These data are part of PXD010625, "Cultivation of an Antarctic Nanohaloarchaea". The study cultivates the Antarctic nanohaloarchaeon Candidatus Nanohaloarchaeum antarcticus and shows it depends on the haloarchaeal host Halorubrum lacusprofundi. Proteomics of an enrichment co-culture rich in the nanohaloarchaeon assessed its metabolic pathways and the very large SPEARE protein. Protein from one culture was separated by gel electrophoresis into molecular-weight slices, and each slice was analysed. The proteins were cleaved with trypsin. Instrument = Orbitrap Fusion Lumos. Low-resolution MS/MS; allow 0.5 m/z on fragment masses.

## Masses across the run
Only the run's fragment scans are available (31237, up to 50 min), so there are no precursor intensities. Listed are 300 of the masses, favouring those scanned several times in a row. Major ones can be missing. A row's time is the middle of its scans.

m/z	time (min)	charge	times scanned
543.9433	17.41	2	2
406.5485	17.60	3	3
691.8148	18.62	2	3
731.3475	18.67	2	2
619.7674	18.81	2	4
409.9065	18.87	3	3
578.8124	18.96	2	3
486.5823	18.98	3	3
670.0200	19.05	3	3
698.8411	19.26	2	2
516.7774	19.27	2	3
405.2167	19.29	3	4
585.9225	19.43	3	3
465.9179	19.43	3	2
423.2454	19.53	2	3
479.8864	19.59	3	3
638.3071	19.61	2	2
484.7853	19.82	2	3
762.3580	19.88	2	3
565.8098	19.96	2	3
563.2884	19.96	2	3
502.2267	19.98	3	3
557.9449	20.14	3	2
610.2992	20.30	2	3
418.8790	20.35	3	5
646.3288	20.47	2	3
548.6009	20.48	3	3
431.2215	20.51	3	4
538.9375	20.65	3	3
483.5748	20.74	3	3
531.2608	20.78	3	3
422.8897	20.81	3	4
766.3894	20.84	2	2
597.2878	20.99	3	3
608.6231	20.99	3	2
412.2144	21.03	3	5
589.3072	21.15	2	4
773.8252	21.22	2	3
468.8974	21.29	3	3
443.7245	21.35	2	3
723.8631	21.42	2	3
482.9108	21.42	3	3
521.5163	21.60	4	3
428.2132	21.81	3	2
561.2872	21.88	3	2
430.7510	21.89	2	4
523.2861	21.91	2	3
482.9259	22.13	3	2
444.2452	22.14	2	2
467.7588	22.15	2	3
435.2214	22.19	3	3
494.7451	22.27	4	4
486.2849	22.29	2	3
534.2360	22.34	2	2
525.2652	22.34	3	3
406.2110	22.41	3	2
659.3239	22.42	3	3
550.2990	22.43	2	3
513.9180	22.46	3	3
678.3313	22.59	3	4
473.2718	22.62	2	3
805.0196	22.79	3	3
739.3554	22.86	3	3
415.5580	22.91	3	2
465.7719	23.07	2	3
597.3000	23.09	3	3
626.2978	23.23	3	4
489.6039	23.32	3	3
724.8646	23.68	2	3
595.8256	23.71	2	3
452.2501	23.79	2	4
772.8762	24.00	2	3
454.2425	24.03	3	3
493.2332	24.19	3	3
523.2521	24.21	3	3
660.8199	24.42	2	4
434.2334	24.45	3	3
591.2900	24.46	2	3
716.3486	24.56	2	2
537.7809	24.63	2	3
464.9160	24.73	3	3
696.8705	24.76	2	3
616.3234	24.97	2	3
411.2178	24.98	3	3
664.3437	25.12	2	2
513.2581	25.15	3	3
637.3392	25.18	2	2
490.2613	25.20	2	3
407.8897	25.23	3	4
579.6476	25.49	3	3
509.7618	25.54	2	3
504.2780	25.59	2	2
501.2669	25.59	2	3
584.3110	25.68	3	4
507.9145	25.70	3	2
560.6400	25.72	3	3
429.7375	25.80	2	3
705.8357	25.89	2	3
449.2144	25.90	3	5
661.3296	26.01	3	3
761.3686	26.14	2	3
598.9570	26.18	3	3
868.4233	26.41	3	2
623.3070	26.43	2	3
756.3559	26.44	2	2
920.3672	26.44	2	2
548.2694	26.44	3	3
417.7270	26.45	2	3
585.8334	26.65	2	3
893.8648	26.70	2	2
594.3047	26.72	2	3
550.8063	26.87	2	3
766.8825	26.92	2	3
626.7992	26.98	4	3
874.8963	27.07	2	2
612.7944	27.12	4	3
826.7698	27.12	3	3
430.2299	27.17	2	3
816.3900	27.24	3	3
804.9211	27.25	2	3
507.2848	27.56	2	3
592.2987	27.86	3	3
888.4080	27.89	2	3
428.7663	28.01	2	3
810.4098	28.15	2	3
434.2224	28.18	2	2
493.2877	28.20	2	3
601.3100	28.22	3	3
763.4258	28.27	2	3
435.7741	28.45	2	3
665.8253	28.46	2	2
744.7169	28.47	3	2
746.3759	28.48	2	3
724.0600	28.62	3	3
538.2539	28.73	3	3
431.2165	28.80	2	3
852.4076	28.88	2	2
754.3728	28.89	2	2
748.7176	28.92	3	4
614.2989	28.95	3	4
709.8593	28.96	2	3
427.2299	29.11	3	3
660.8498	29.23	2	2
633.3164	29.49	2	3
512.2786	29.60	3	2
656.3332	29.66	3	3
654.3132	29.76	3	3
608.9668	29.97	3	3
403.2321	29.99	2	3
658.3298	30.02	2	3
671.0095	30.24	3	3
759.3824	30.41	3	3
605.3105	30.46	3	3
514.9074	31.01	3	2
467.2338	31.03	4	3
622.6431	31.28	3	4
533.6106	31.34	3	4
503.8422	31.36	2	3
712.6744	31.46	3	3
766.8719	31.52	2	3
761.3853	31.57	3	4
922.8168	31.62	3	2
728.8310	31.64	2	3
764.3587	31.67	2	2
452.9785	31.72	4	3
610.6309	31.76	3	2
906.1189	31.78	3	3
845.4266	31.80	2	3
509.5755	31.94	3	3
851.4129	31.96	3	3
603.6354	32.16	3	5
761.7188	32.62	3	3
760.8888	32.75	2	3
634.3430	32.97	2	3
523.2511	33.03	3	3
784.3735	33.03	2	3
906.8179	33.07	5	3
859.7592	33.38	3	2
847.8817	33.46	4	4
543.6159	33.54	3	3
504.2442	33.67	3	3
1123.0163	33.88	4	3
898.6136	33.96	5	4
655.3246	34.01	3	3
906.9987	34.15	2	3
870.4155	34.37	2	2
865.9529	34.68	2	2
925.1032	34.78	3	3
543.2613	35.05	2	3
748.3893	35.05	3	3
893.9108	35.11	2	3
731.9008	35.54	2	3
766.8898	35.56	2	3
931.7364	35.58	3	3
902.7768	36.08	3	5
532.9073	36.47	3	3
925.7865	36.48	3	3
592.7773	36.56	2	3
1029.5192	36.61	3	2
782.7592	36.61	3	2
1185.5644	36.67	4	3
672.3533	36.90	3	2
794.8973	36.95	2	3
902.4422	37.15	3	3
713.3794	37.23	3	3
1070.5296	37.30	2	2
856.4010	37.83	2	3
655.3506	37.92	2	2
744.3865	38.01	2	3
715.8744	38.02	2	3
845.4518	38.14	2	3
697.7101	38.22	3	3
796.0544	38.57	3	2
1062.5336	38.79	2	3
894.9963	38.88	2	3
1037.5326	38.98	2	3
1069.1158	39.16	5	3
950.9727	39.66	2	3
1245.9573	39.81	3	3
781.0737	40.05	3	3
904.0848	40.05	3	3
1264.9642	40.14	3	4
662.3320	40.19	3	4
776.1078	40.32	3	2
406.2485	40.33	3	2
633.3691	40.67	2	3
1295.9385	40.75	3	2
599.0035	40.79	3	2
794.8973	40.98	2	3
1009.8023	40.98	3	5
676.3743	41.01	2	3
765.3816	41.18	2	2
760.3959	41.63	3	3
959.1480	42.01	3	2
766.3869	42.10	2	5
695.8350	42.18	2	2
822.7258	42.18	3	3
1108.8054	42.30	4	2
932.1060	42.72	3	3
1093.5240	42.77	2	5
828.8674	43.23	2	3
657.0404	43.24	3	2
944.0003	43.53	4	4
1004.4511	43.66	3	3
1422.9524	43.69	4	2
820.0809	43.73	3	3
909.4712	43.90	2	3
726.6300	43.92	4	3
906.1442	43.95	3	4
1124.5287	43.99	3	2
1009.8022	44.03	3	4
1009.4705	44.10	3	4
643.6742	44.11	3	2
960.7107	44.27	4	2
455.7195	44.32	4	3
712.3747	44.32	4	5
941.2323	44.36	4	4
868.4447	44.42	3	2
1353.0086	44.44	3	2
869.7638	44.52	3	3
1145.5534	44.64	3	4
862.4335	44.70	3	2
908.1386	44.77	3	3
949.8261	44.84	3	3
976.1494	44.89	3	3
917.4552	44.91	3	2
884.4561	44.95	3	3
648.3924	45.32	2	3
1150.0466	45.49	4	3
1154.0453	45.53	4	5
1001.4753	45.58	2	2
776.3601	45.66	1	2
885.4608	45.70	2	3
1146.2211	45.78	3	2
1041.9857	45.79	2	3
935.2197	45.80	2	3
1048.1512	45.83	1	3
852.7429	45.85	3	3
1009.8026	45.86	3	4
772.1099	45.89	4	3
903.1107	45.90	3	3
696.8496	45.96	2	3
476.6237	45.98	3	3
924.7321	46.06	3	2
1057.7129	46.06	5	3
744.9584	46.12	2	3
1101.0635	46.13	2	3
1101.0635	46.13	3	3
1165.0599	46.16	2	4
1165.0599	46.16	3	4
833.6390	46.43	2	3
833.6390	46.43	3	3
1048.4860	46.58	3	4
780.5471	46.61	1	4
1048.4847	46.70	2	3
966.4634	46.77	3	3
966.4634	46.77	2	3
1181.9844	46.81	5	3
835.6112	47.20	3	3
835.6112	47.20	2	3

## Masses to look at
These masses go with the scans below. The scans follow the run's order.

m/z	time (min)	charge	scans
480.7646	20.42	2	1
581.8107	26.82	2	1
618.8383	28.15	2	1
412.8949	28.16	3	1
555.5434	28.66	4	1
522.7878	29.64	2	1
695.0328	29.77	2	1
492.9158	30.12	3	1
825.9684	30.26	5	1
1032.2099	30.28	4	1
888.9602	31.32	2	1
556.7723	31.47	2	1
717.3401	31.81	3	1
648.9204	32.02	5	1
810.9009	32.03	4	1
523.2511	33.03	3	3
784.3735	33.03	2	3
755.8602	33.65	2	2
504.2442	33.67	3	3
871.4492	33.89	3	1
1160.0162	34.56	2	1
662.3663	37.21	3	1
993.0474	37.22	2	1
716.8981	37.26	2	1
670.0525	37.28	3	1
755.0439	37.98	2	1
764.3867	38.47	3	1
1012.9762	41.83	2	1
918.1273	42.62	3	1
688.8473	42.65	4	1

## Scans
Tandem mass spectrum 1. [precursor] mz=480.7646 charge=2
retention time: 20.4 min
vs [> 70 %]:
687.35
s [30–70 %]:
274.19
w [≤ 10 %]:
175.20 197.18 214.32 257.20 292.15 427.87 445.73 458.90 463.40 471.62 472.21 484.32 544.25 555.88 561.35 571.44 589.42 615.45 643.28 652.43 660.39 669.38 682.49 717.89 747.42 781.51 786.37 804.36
Candidate sequences:
1. GRSVTADVR: 99%
Ion assignments: y1 (175.20); y2 (274.19); y5 (561.35); y7 (747.42); b7 (687.35); b8 (786.37)

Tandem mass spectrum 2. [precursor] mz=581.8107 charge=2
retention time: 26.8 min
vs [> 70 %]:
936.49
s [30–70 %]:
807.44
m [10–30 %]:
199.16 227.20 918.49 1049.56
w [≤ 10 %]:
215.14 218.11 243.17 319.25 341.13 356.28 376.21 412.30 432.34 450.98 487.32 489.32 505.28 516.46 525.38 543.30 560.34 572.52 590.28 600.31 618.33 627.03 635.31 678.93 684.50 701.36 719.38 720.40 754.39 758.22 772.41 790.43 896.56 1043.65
Candidate sequences:
1. LLESC[Carbamidomethyl]QLTAK: 99%
Ion assignments: y2 (218.11); y3 (319.25); y4 (432.34); y5 (560.34); y6 (720.40); y7 (807.44); y8 (936.49); y9 (1049.56); y9^2 (525.38); b2 (227.20); b3 (356.28); y7-NH3 (790.43); y8-H2O (918.49); y9-H2O^2 (516.46); a2 (199.16)

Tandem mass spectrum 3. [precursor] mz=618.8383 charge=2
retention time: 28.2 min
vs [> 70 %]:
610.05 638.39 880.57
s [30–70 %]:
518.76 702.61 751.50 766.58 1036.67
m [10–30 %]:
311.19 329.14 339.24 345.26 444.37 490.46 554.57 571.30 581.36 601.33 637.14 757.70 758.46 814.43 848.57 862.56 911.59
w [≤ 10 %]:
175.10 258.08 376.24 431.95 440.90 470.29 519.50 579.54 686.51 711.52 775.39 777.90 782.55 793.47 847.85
Candidate sequences:
1. EAGVELGHVGIR: 99%
Ion assignments: y1 (175.10); y3 (345.26); y4 (444.37); y5 (581.36); y6 (638.39); y7 (751.50); y7^2 (376.24); y8 (880.57); y8^2 (440.90); y9^2 (490.46); y10 (1036.67); y10^2 (518.76); y11^2 (554.57); b3 (258.08); b8 (793.47); y8-H2O (862.56); y8-H2O^2 (431.95); b4-H2O (339.24); b8-H2O (775.39); a4 (329.14); a6 (571.30); parent-H2O^2 (610.05)

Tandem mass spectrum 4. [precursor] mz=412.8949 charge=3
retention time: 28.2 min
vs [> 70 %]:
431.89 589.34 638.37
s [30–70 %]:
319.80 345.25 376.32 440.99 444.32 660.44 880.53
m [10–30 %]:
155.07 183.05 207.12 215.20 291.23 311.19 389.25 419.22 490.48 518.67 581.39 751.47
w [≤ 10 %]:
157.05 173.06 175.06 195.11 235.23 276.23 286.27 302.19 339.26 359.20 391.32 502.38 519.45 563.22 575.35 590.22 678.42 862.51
The same neutral mass as scan 3, in a different charge state and at about the same time. Recurring here: that scan's y5, y6, y7, y7^2, y8, y8^2, y9^2 and y10^2.
Candidate sequences:
1. EAGVELGHVGIR: 99%
Ion assignments: y1 (175.06); y3 (345.25); y4 (444.32); y5 (581.39); y6 (638.37); y6^2 (319.80); y7 (751.47); y7^2 (376.32); y8 (880.53); y8^2 (440.99); y9^2 (490.48); y10^2 (518.67); y1-H2O (157.05); y8-H2O (862.51); y8-H2O^2 (431.89); b2-H2O (183.05); b4-H2O (339.26); y5^2 or b6-H2O^2 (291.23)

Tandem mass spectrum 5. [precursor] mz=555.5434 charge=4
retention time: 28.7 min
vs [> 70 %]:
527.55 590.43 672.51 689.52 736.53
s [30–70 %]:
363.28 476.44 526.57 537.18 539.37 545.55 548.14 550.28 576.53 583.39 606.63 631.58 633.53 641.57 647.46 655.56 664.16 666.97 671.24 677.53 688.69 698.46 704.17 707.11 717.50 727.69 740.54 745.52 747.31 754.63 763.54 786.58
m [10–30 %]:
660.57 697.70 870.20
Candidate sequences: no peptide assigned

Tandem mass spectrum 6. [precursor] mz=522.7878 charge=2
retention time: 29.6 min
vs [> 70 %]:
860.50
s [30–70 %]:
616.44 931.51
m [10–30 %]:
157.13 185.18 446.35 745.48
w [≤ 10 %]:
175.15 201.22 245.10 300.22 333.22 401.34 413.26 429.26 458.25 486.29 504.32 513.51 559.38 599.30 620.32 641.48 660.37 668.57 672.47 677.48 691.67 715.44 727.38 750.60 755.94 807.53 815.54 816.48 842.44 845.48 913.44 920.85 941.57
Candidate sequences:
1. LADEGLLSAR: 99%
Ion assignments: y1 (175.15); y3 (333.22); y4 (446.35); y5 (559.38); y6 (616.44); y7 (745.48); y8 (860.50); y9 (931.51); b2 (185.18); b3 (300.22); b5 (486.29); b6 (599.30); y7-H2O (727.38); y8-H2O (842.44); y9-H2O (913.44); a4 (401.34); a5 (458.25); y1-H2O or a2 (157.13)

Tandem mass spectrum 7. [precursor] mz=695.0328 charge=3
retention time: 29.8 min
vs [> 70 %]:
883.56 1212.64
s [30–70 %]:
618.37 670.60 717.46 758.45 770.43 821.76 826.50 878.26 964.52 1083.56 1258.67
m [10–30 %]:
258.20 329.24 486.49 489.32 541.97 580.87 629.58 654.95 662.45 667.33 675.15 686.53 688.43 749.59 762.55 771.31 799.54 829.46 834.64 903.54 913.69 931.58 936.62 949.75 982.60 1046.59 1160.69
Candidate sequences:
1. ADAAITTVKPDELPTNAVEK: 90%
Ion assignments: y7 (758.45); y12^2 (670.60); y15^2 (821.76); y16^2 (878.26); y17^2 (913.69); b4 (329.24); b11 (1083.56); b15^2 (762.55); y9-H2O (982.60); b3 or y2-H2O (258.20); y11 or b12 (1212.64)

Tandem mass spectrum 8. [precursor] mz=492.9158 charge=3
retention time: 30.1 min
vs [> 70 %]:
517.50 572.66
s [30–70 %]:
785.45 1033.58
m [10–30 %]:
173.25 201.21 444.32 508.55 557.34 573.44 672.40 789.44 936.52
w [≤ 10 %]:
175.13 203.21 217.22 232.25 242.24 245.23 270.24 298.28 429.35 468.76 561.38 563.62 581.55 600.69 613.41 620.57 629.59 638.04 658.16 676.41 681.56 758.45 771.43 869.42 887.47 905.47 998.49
Candidate sequences:
1. DSLQPFLDREEK: 99%
Ion assignments: y4 (561.38); y5 (676.41); y6 (789.44); y7 (936.52); y7^2 (468.76); y8 (1033.58); y8^2 (517.50); y9^2 (581.55); y10^2 (638.04); y11^2 (681.56); b4 (444.32); y6-H2O (771.43); y8-H2O^2 (508.55); y11-H2O^2 (672.40); b3-H2O (298.28); a2 (175.13)

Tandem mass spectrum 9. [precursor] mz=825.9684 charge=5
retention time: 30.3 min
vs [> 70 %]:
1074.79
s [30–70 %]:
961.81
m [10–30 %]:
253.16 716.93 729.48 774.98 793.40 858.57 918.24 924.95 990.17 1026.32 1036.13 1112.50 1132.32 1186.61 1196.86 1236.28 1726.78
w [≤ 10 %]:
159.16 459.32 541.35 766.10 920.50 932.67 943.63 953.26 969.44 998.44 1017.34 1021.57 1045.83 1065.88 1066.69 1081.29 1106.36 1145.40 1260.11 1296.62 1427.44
Candidate sequences:
1. HDPAADADPARDTNTWEDPESGEVRGDSLYEGNVFHR: 90%
Ion assignments: y3 (459.32); y6 (729.48); y7 (858.57); y8 (1021.57); y16^2 (918.24); y17^2 (961.81); y18^2 (1026.32); y19^2 (1074.79); y19^3 (716.93); y20^2 (1132.32); y21^2 (1196.86); y33^3 (1236.28); b2 (253.16); b8 (793.40); b15^2 (774.98); b17^2 (932.67); b18^2 (990.17); b27^3 (969.44); b29^3 (1036.13); y4-NH3 (541.35); b15-H2O^2 (766.10); imm(W) (159.16)

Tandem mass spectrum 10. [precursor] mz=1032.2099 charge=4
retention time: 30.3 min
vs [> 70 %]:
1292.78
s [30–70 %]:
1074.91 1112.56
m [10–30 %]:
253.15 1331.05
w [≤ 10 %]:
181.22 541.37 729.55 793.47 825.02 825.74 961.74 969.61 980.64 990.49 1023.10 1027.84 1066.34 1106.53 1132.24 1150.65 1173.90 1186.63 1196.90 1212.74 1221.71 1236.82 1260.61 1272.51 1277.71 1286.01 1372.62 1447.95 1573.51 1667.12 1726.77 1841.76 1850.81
The same neutral mass as scan 9, at another charge and at about the same time. The peaks in common include that scan's b2, b8, y6, y19^2 and y20^2.
Candidate sequences:
1. HDPAADADPARDTNTWEDPESGEVRGDSLYEGNVFHR: 90%
Ion assignments: y6 (729.55); y10 (1221.71); y19^2 (1074.91); y20^2 (1132.24); b2 (253.15); b8 (793.47); parent-H2O^4 (1027.84)

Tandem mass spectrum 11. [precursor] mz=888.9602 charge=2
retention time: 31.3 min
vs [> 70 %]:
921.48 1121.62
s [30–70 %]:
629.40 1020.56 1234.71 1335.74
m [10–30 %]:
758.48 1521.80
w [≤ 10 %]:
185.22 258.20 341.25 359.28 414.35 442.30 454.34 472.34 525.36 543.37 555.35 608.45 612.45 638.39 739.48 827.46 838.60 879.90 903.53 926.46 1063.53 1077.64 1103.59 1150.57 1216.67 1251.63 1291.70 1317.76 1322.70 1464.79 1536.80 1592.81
Candidate sequences:
1. ALAGETLTVYEPGTQAR: 99%
Ion assignments: y6 (629.40); y7 (758.48); y8 (921.48); y9 (1020.56); y10 (1121.62); y11 (1234.71); y12 (1335.74); y13 (1464.79); y14 (1521.80); y15 (1592.81); b2 (185.22); b5 (442.30); b6 (543.37); y6-NH3 (612.45); y8-H2O (903.53); y10-H2O (1103.59); y11-H2O (1216.67); y12-H2O (1317.76); b6-H2O (525.36); b7-H2O (638.39); b8-H2O (739.48); b9-H2O (838.60); a5 (414.35)

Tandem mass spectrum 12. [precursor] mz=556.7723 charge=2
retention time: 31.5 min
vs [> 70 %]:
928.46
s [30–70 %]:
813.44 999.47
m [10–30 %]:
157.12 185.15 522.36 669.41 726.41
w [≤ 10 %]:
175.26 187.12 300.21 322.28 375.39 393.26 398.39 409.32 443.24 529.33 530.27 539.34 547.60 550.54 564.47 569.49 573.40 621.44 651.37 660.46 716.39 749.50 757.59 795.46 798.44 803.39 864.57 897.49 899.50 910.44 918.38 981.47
Candidate sequences:
1. LADSGFEAFR: 99%
Ion assignments: y1 (175.26); y2 (322.28); y3 (393.26); y4 (522.36); y5 (669.41); y6 (726.41); y7 (813.44); y8 (928.46); y9 (999.47); b2 (185.15); b3 (300.21); y5-H2O (651.37); y7-H2O (795.46); y9-H2O (981.47); b6-H2O (573.40); y1-H2O or a2 (157.12)

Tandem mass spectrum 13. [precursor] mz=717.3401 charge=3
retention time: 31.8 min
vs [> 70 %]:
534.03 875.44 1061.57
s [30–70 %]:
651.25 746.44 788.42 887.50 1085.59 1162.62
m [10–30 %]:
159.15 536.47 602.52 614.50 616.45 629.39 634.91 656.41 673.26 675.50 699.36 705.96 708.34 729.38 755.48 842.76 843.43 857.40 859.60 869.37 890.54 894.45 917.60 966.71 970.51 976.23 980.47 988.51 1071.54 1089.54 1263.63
Candidate sequences:
1. AAEKTGDDVTTWEANEWVK: 99%
Ion assignments: y5 (675.50); y6 (746.44); y7 (875.44); y8 (1061.57); y9 (1162.62); y10 (1263.63); b8 (788.42); b9 (887.50); b10 (988.51); b11 (1089.54); y7-H2O (857.40); b7-NH3 (656.41); b10-H2O (970.51); b11-H2O (1071.54); b11-H2O^2 (536.47); b12-H2O^2 (629.39); y6-NH3 or b14-H2O^2 (729.38); imm(W) (159.15)

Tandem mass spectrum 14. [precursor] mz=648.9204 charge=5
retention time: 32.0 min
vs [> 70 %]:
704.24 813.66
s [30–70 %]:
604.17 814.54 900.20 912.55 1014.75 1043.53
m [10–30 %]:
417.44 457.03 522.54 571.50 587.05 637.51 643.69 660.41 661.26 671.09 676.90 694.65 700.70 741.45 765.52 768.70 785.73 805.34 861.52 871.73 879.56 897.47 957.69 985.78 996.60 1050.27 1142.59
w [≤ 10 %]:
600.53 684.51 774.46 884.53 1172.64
Candidate sequences:
1. MARPDIEVMVAGGDGDGYSIGAGHFVHAVRR: 99%
Ion assignments: y7 (884.53); y11^2 (604.17); y12^2 (660.41); y13^2 (704.24); y14^2 (785.73); y16^2 (871.73); y17^2 (900.20); y17^3 (600.53); y18^2 (957.69); y20^2 (1014.75); y20^3 (676.90); y21^2 (1050.27); y21^3 (700.70); b5 (571.50); b6 (684.51); b8 (912.55); b8^2 (457.03); b9 (1043.53); b9^2 (522.54); b10 (1142.59); b15-H2O^2 (741.45); b7 or y15^2 (813.66)

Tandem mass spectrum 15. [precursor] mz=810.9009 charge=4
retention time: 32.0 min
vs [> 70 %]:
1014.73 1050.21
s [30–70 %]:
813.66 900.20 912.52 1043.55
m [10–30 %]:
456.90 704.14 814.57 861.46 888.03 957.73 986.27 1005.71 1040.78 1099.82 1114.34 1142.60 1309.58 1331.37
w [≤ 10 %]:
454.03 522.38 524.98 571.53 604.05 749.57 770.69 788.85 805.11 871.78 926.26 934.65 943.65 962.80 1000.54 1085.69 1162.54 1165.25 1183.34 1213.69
Same neutral mass as scan 14, in a different charge state and at about the same time. Recurring here: that scan's b10, y11^2, y13^2, y16^2, y17^2, y18^2, y20^2 and y21^2.
Candidate sequences:
1. MARPDIEVMVAGGDGDGYSIGAGHFVHAVRR: 90%
Ion assignments: y11^2 (604.05); y13^2 (704.14); y16^2 (871.78); y17^2 (900.20); y18^2 (957.73); y19^2 (986.27); y20^2 (1014.73); y21^2 (1050.21); y22^2 (1099.82); y23^2 (1165.25); b8 (912.52); b8^2 (456.90); b9 (1043.55); b9^2 (522.38); b10 (1142.60); b11 (1213.69); y15-H2O^2 (805.11); y20-H2O^2 (1005.71); b13-H2O (1309.58); b7 or y15^2 (813.66)

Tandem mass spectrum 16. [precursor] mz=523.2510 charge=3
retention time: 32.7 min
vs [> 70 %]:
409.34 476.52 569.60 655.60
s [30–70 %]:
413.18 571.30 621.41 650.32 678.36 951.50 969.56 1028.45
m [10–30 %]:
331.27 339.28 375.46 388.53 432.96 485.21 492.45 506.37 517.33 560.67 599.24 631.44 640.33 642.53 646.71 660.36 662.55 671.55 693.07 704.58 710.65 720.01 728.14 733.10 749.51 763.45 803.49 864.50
Candidate sequences:
1. EED[Carbamidomethyl]WSDKVLSFR: 80%
2. EE[Carbamidomethyl]DWSDKVLSFR: 5%
3. anything else: 15%
Too few site-determining ions to place the modification firmly.
Ion assignments, assuming the first: y3 (409.34); y5 (621.41); y6 (749.51); y6^2 (375.46); y7 (864.50); y7^2 (432.96); y8 (951.50); y8^2 (476.52); y9^2 (569.60); y10^2 (655.60); y11^2 (720.01); b3-H2O (413.18); b4-H2O (599.24); b9-H2O^2 (571.30); parent-H2O^3 (517.33)

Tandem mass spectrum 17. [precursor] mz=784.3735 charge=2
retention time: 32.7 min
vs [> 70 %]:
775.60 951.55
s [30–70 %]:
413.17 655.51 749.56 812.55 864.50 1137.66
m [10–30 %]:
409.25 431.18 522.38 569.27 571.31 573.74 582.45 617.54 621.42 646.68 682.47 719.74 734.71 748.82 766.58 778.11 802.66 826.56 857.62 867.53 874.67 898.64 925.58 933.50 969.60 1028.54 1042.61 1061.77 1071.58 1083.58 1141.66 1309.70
Candidate sequences:
1. EED[Carbamidomethyl]WSDKVLSFR: 75%
2. anything else: 25%
Ion assignments: y3 (409.25); y4 (522.38); y5 (621.42); y6 (749.56); y7 (864.50); y8 (951.55); y9 (1137.66); y9^2 (569.27); y10 (1309.70); y10^2 (655.51); b3 (431.18); b3-H2O (413.17); b8-H2O (1028.54); parent-H2O^2 (775.60)

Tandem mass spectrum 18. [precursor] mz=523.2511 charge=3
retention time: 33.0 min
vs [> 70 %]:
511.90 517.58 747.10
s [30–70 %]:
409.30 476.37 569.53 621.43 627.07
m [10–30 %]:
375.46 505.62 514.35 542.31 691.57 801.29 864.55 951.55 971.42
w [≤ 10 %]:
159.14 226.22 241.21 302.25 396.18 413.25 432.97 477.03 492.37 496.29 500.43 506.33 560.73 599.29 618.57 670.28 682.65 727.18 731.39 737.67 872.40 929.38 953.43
Candidate sequences:
1. E[Carbamidomethyl]EDWSDKVLSFR: 45%
2. [Carbamidomethyl]-EEDWSDKVLSFR: 30%
3. EE[Carbamidomethyl]DWSDKVLSFR: 10%
Too few site-determining ions to place the modification firmly.
Ion assignments, assuming the first: y3 (409.30); y5 (621.43); y6^2 (375.46); y7 (864.55); y7^2 (432.97); y8 (951.55); y8^2 (476.37); y9^2 (569.53); y10^2 (627.07); y11^2 (691.57); b3-H2O (413.25); b4-H2O (599.29); b6-H2O (801.29); b7-H2O (929.38); parent-H2O^3 (517.58); imm(W) (159.14)

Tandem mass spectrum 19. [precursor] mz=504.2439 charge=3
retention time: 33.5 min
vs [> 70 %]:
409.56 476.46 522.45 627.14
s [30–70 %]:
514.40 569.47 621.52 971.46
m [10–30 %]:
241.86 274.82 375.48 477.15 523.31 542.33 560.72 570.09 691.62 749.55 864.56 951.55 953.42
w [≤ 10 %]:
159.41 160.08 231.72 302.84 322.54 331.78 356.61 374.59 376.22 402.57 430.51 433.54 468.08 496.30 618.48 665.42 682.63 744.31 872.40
Candidate sequences:
1. EEDWSDKVLSFR: 99%
Ion assignments: y3 (409.56); y4 (522.45); y5 (621.52); y6 (749.55); y6^2 (375.48); y7 (864.56); y8 (951.55); y8^2 (476.46); y9^2 (569.47); y10^2 (627.14); y11^2 (691.62); y11-H2O^2 (682.63); b4-H2O (542.33); b6-H2O (744.31); b7-H2O (872.40); b8-H2O (971.46); imm(W) (159.41); y4 iso1 (523.31)

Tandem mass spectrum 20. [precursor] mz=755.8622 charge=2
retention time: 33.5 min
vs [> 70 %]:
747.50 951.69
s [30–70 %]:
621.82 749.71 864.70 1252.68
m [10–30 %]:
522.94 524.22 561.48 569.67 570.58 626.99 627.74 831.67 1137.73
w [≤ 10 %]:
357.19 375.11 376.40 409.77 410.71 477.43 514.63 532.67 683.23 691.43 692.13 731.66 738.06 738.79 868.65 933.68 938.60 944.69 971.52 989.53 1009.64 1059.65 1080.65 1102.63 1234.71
The same neutral mass as scan 19, at another charge and at about the same time. Recurring here: scan 19's y5, y6, y7, y8, y9^2, y10^2 and y11^2.
Candidate sequences:
1. EEDWSDKVLSFR: 99%
Ion assignments: y5 (621.82); y6 (749.71); y7 (864.70); y8 (951.69); y9 (1137.73); y9^2 (569.67); y10 (1252.68); y10^2 (626.99); y11^2 (691.43); b8 (989.53); b9 (1102.63); y6-H2O (731.66); y8-H2O (933.68); y10-H2O (1234.71); b3-NH3 (357.19); b8-H2O (971.52)

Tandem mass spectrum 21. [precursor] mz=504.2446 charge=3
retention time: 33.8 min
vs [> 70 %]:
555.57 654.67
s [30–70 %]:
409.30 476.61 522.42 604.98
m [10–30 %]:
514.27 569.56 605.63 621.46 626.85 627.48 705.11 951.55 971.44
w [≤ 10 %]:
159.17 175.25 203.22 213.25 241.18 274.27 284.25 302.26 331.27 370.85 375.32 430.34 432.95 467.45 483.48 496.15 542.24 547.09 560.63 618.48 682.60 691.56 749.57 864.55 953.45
The same precursor as scan 19 and at about the same time. Shared peaks include that scan's y6, y6^2, y7, y8, y8^2, y9^2, y10^2 and y11^2.
Candidate sequences:
1. EEDWSDKVLSFR: 99%
Ion assignments: y1 (175.25); y3 (409.30); y4 (522.42); y5 (621.46); y6 (749.57); y6^2 (375.32); y7 (864.55); y7^2 (432.95); y8 (951.55); y8^2 (476.61); y9^2 (569.56); y10^2 (626.85); y11^2 (691.56); y8-H2O^2 (467.45); y11-H2O^2 (682.60); b2-H2O (241.18); b4-H2O (542.24); b8-H2O (971.44); imm(W) (159.17)

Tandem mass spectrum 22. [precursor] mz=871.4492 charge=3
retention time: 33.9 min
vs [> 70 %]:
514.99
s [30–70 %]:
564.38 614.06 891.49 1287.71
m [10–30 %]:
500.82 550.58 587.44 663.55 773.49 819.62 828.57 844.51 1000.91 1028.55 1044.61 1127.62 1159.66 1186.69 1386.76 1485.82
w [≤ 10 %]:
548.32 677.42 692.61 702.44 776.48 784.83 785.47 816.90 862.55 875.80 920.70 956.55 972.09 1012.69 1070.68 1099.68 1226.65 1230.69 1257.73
Candidate sequences:
1. RYLDEVDHVVVGADSIAADGGVINK: 99%
Ion assignments: y6 (587.44); y7 (702.44); y8 (773.49); y9 (844.51); y11 (1044.61); y12 (1159.66); y13 (1230.69); y14 (1287.71); y15 (1386.76); y16 (1485.82); b4 (548.32); b5 (677.42); b6 (776.48); b7 (891.49); b8 (1028.55); b8^2 (514.99); b9 (1127.62); b9^2 (564.38); b10 (1226.65); b11^2 (663.55); b15^2 (828.57); b17^2 (920.70); b21^2 (1070.68); a9 (1099.68); b10^2 or b17^3 (614.06); b15-H2O^2 or y24^3 (819.62)

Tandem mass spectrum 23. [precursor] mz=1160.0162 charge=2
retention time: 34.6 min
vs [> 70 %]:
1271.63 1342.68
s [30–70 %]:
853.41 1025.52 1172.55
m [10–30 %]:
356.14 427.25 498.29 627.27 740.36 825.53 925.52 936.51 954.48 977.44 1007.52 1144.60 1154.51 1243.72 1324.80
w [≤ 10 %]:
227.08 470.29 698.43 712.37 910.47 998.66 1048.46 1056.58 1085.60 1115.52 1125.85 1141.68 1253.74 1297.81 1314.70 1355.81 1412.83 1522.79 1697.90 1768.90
Candidate sequences:
1. DASAEEHLTAFVAPEEAAESSAS: 90%
Ion assignments: y10 (977.44); y11 (1048.46); b7 (740.36); b8 (853.41); b9 (954.48); b10 (1025.52); b11 (1172.55); b12 (1271.63); b13 (1342.68); b16 (1697.90); b17 (1768.90); b9-H2O (936.51); b10-H2O (1007.52); b11-H2O (1154.51); b12-H2O (1253.74); b13-H2O (1324.80); a7 (712.37); a8 (825.53); a11 (1144.60); a12 (1243.72); a13 (1314.70)

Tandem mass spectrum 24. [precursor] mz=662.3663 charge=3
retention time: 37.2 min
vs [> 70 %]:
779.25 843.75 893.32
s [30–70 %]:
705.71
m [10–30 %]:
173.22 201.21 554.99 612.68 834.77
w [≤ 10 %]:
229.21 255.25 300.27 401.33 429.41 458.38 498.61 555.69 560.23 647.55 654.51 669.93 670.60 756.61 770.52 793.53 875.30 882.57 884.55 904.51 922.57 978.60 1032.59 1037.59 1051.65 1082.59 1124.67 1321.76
Candidate sequences:
1. SLVEFADDIGRQPVLLGR: 99%
Ion assignments: y4 (458.38); y6 (654.51); y9^2 (498.61); y10^2 (554.99); y11^2 (612.68); y12^2 (669.93); y13^2 (705.71); y14^2 (779.25); y15^2 (843.75); y16^2 (893.32); b2 (201.21); b3 (300.27); b4 (429.41); y9-NH3 (978.60); y15-H2O^2 (834.77); a2 or y3^2 (173.22)

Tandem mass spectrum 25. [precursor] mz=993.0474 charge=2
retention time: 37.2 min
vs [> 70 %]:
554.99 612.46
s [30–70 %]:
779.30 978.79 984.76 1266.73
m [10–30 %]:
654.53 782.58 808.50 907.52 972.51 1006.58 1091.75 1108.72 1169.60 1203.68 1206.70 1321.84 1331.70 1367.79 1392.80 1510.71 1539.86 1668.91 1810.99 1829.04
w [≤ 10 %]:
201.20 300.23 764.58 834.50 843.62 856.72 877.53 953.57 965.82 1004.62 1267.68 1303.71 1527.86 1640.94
Same neutral mass as scan 24, at another charge and at about the same time. Shared peaks include scan 24's b2, b3, y6, y10^2, y11^2, y14^2 and y15^2.
Candidate sequences:
1. SLVEFADDIGRQPVLLGR: 99%
Ion assignments: y6 (654.53); y7 (782.58); y10 (1108.72); y10^2 (554.99); y11^2 (612.46); y14^2 (779.30); y15^2 (843.62); b2 (201.20); b3 (300.23); b8 (877.53); b11 (1203.68); b12 (1331.70); b14 (1527.86); b15 (1640.94); b17 (1810.99); y7-H2O (764.58); y10-NH3 (1091.75); y11-NH3 (1206.70); y12-NH3 (1321.84); y13-NH3 (1392.80); y14-NH3 (1539.86); y15-NH3 (1668.91); y15-H2O^2 (834.50); b9-H2O (972.51); b14-NH3 (1510.71); a12 (1303.71)

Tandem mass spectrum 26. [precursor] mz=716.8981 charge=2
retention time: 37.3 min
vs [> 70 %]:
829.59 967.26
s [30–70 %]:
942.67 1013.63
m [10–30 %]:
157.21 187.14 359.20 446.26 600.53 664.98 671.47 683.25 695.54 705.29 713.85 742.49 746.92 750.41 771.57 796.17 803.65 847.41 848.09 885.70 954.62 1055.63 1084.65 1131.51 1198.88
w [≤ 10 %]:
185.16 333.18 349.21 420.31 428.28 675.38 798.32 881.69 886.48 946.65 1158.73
Candidate sequences:
1. SFNAALSAAQILAR: 99%
Ion assignments: y3 (359.20); y5 (600.53); y6 (671.47); y7 (742.49); y8 (829.59); y9 (942.67); y10 (1013.63); y11 (1084.65); y12 (1198.88); b3 (349.21); b4 (420.31); y1-H2O (157.21)

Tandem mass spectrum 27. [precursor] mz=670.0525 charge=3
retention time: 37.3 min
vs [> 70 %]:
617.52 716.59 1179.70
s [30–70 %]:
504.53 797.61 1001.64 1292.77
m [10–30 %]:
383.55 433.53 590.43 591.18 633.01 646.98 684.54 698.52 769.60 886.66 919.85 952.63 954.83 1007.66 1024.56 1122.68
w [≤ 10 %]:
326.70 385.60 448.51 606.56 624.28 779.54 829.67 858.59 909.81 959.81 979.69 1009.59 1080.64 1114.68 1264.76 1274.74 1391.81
Candidate sequences:
1. VALERDLPLDGLVLAGTGAK: 99%
Ion assignments: y5 (433.53); y6 (504.53); y7 (617.52); y8 (716.59); y9 (829.67); y10 (886.66); y11 (1001.64); y12 (1114.68); y13^2 (606.56); y18^2 (919.85); b6 (684.54); b7 (797.61); b9 (1007.66); b10 (1122.68); b11 (1179.70); b11^2 (590.43); b12 (1292.77); b12^2 (646.98); b13 (1391.81); y8-H2O (698.52); b12-H2O (1274.74); b17-H2O^2 (858.59); a7 (769.60); a9 (979.69)

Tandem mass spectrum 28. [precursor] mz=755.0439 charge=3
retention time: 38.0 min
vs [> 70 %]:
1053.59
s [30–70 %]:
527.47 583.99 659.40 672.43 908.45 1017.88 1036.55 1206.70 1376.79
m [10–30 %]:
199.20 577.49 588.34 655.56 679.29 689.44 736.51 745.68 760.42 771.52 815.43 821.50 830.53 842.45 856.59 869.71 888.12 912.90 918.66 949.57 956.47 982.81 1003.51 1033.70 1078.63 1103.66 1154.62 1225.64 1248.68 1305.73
Candidate sequences:
1. LAAC[Carbamidomethyl]DLVFFATPNAVAMHSAR isolated at M+1: 90%
Ion assignments: y6 (672.43); y7 (771.52); y8 (842.45); y9 (956.47); y10 (1053.59); y10^2 (527.47); y11 (1154.62); y12 (1225.64); y14^2 (760.42); b17-H2O^2 (888.12)

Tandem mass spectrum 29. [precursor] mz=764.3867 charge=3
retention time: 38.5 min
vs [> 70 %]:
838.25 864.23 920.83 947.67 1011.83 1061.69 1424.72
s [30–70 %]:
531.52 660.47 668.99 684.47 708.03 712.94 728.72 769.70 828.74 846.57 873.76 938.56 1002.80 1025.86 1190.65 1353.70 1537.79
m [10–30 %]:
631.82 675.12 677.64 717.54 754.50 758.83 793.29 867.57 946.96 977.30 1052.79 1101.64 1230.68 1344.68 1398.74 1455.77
Candidate sequences:
1. GLVEFAHLAYENTWEKLDR: 99%
Ion assignments: y5 (660.47); y6 (846.57); y7 (947.67); y8 (1061.69); y9 (1190.65); y10 (1353.70); y10^2 (677.64); y11 (1424.72); y11^2 (712.94); y12 (1537.79); y12^2 (769.70); y13^2 (838.25); y14^2 (873.76); y15^2 (946.96); y15^3 (631.82); y16^2 (1011.83); y16^3 (675.12); y17^3 (708.03); b7 (754.50); b8 (867.57); b9 (938.56); b10 (1101.64); b11 (1230.68); b12 (1344.68); y4 or y8^2 (531.52); parent-H2O^3 (758.83)

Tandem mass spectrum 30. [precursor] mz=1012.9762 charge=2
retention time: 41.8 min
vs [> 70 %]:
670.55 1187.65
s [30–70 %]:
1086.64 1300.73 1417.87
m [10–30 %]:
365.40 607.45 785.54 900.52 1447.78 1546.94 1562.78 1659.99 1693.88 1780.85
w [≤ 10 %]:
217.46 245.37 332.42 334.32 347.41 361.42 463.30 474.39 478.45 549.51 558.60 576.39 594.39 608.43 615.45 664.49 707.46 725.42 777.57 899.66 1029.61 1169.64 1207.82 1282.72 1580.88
Candidate sequences:
1. LMSMDFLTGEDDPVIWR: 99%
Ion assignments: y2 (361.42); y3 (474.39); y5 (670.55); y6 (785.54); y7 (900.52); y8 (1029.61); y9 (1086.64); y10 (1187.65); y10^2 (594.39); y11 (1300.73); y12 (1447.78); y13 (1562.78); y14 (1693.88); y15 (1780.85); b2 (245.37); b3 (332.42); b4 (463.30); b6 (725.42); y10-H2O (1169.64); y11-H2O (1282.72); b6-H2O (707.46)

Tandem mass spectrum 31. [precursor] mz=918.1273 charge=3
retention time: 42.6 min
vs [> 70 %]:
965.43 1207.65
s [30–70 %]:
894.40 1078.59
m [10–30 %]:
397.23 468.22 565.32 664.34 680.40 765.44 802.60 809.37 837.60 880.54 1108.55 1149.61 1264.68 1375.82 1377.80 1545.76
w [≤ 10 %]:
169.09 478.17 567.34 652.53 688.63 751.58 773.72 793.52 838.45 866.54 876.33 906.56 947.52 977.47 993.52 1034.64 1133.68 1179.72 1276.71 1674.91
Candidate sequences:
1. VDLAPHGFQLEPALDALAETVSDDTK: 99%
Ion assignments: y4 (478.17); y5 (565.32); y6 (664.34); y7 (765.44); y8 (894.40); y11 (1149.61); y12 (1264.68); y13 (1377.80); y15 (1545.76); y15^2 (773.72); y23^3 (809.37); b11 (1207.65); b13 (1375.82); b13^2 (688.63); b15^2 (802.60); b15-H2O^2 (793.52); a11 (1179.72); a12 (1276.71); y9 or b9 (965.43); y10 or b10 (1078.59)

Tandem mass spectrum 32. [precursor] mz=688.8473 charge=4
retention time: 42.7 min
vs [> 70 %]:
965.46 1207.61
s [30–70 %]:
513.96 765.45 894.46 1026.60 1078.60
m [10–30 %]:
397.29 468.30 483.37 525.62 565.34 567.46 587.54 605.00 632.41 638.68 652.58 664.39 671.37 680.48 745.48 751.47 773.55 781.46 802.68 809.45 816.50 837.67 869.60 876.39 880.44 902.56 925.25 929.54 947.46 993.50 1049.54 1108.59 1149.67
The same neutral mass as scan 31, in a different charge state and at about the same time. The peaks in common include that scan's b11, b15^2, y5, y6, y7, y8, y11 and y15^2.
Candidate sequences:
1. VDLAPHGFQLEPALDALAETVSDDTK: 90%
Ion assignments: y5 (565.34); y6 (664.39); y7 (765.45); y8 (894.46); y9 (965.46); y11 (1149.67); y15^2 (773.55); b11 (1207.61); b15^2 (802.68); a5 (468.30); b9^2 or y9^2 (483.37); a8 or y23^3 (809.45); y9-H2O or b9-H2O (947.46); y10 or b10 (1078.60)

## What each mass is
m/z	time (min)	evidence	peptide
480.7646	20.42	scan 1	GRSVTADVR
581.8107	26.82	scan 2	LLESC[Carbamidomethyl]QLTAK
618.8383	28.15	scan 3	EAGVELGHVGIR
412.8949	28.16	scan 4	EAGVELGHVGIR
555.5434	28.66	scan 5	unlabelled
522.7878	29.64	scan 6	LADEGLLSAR
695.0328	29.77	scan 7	ADAAITTVKPDELPTNAVEK
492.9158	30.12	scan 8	DSLQPFLDREEK
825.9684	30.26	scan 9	HDPAADADPARDTNTWEDPESGEVRGDSLYEGNVFHR
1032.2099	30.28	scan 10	HDPAADADPARDTNTWEDPESGEVRGDSLYEGNVFHR
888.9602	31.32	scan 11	ALAGETLTVYEPGTQAR
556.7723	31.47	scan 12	LADSGFEAFR
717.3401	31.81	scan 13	AAEKTGDDVTTWEANEWVK
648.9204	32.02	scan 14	MARPDIEVMVAGGDGDGYSIGAGHFVHAVRR
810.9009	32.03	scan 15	MARPDIEVMVAGGDGDGYSIGAGHFVHAVRR
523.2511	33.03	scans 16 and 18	EED[Carbamidomethyl]WSDKVLSFR (site uncertain)
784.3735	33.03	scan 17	EED[Carbamidomethyl]WSDKVLSFR (uncertain)
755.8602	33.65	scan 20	EEDWSDKVLSFR
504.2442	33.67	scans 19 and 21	EEDWSDKVLSFR
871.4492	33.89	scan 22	RYLDEVDHVVVGADSIAADGGVINK
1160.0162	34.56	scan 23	DASAEEHLTAFVAPEEAAESSAS
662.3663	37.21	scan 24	SLVEFADDIGRQPVLLGR
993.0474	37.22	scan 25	SLVEFADDIGRQPVLLGR
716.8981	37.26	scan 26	SFNAALSAAQILAR
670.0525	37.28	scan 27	VALERDLPLDGLVLAGTGAK
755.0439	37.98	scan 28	LAAC[Carbamidomethyl]DLVFFATPNAVAMHSAR isolated at M+1
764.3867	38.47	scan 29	GLVEFAHLAYENTWEKLDR
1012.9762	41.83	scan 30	LMSMDFLTGEDDPVIWR
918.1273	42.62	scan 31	VDLAPHGFQLEPALDALAETVSDDTK
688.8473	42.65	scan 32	VDLAPHGFQLEPALDALAETVSDDTK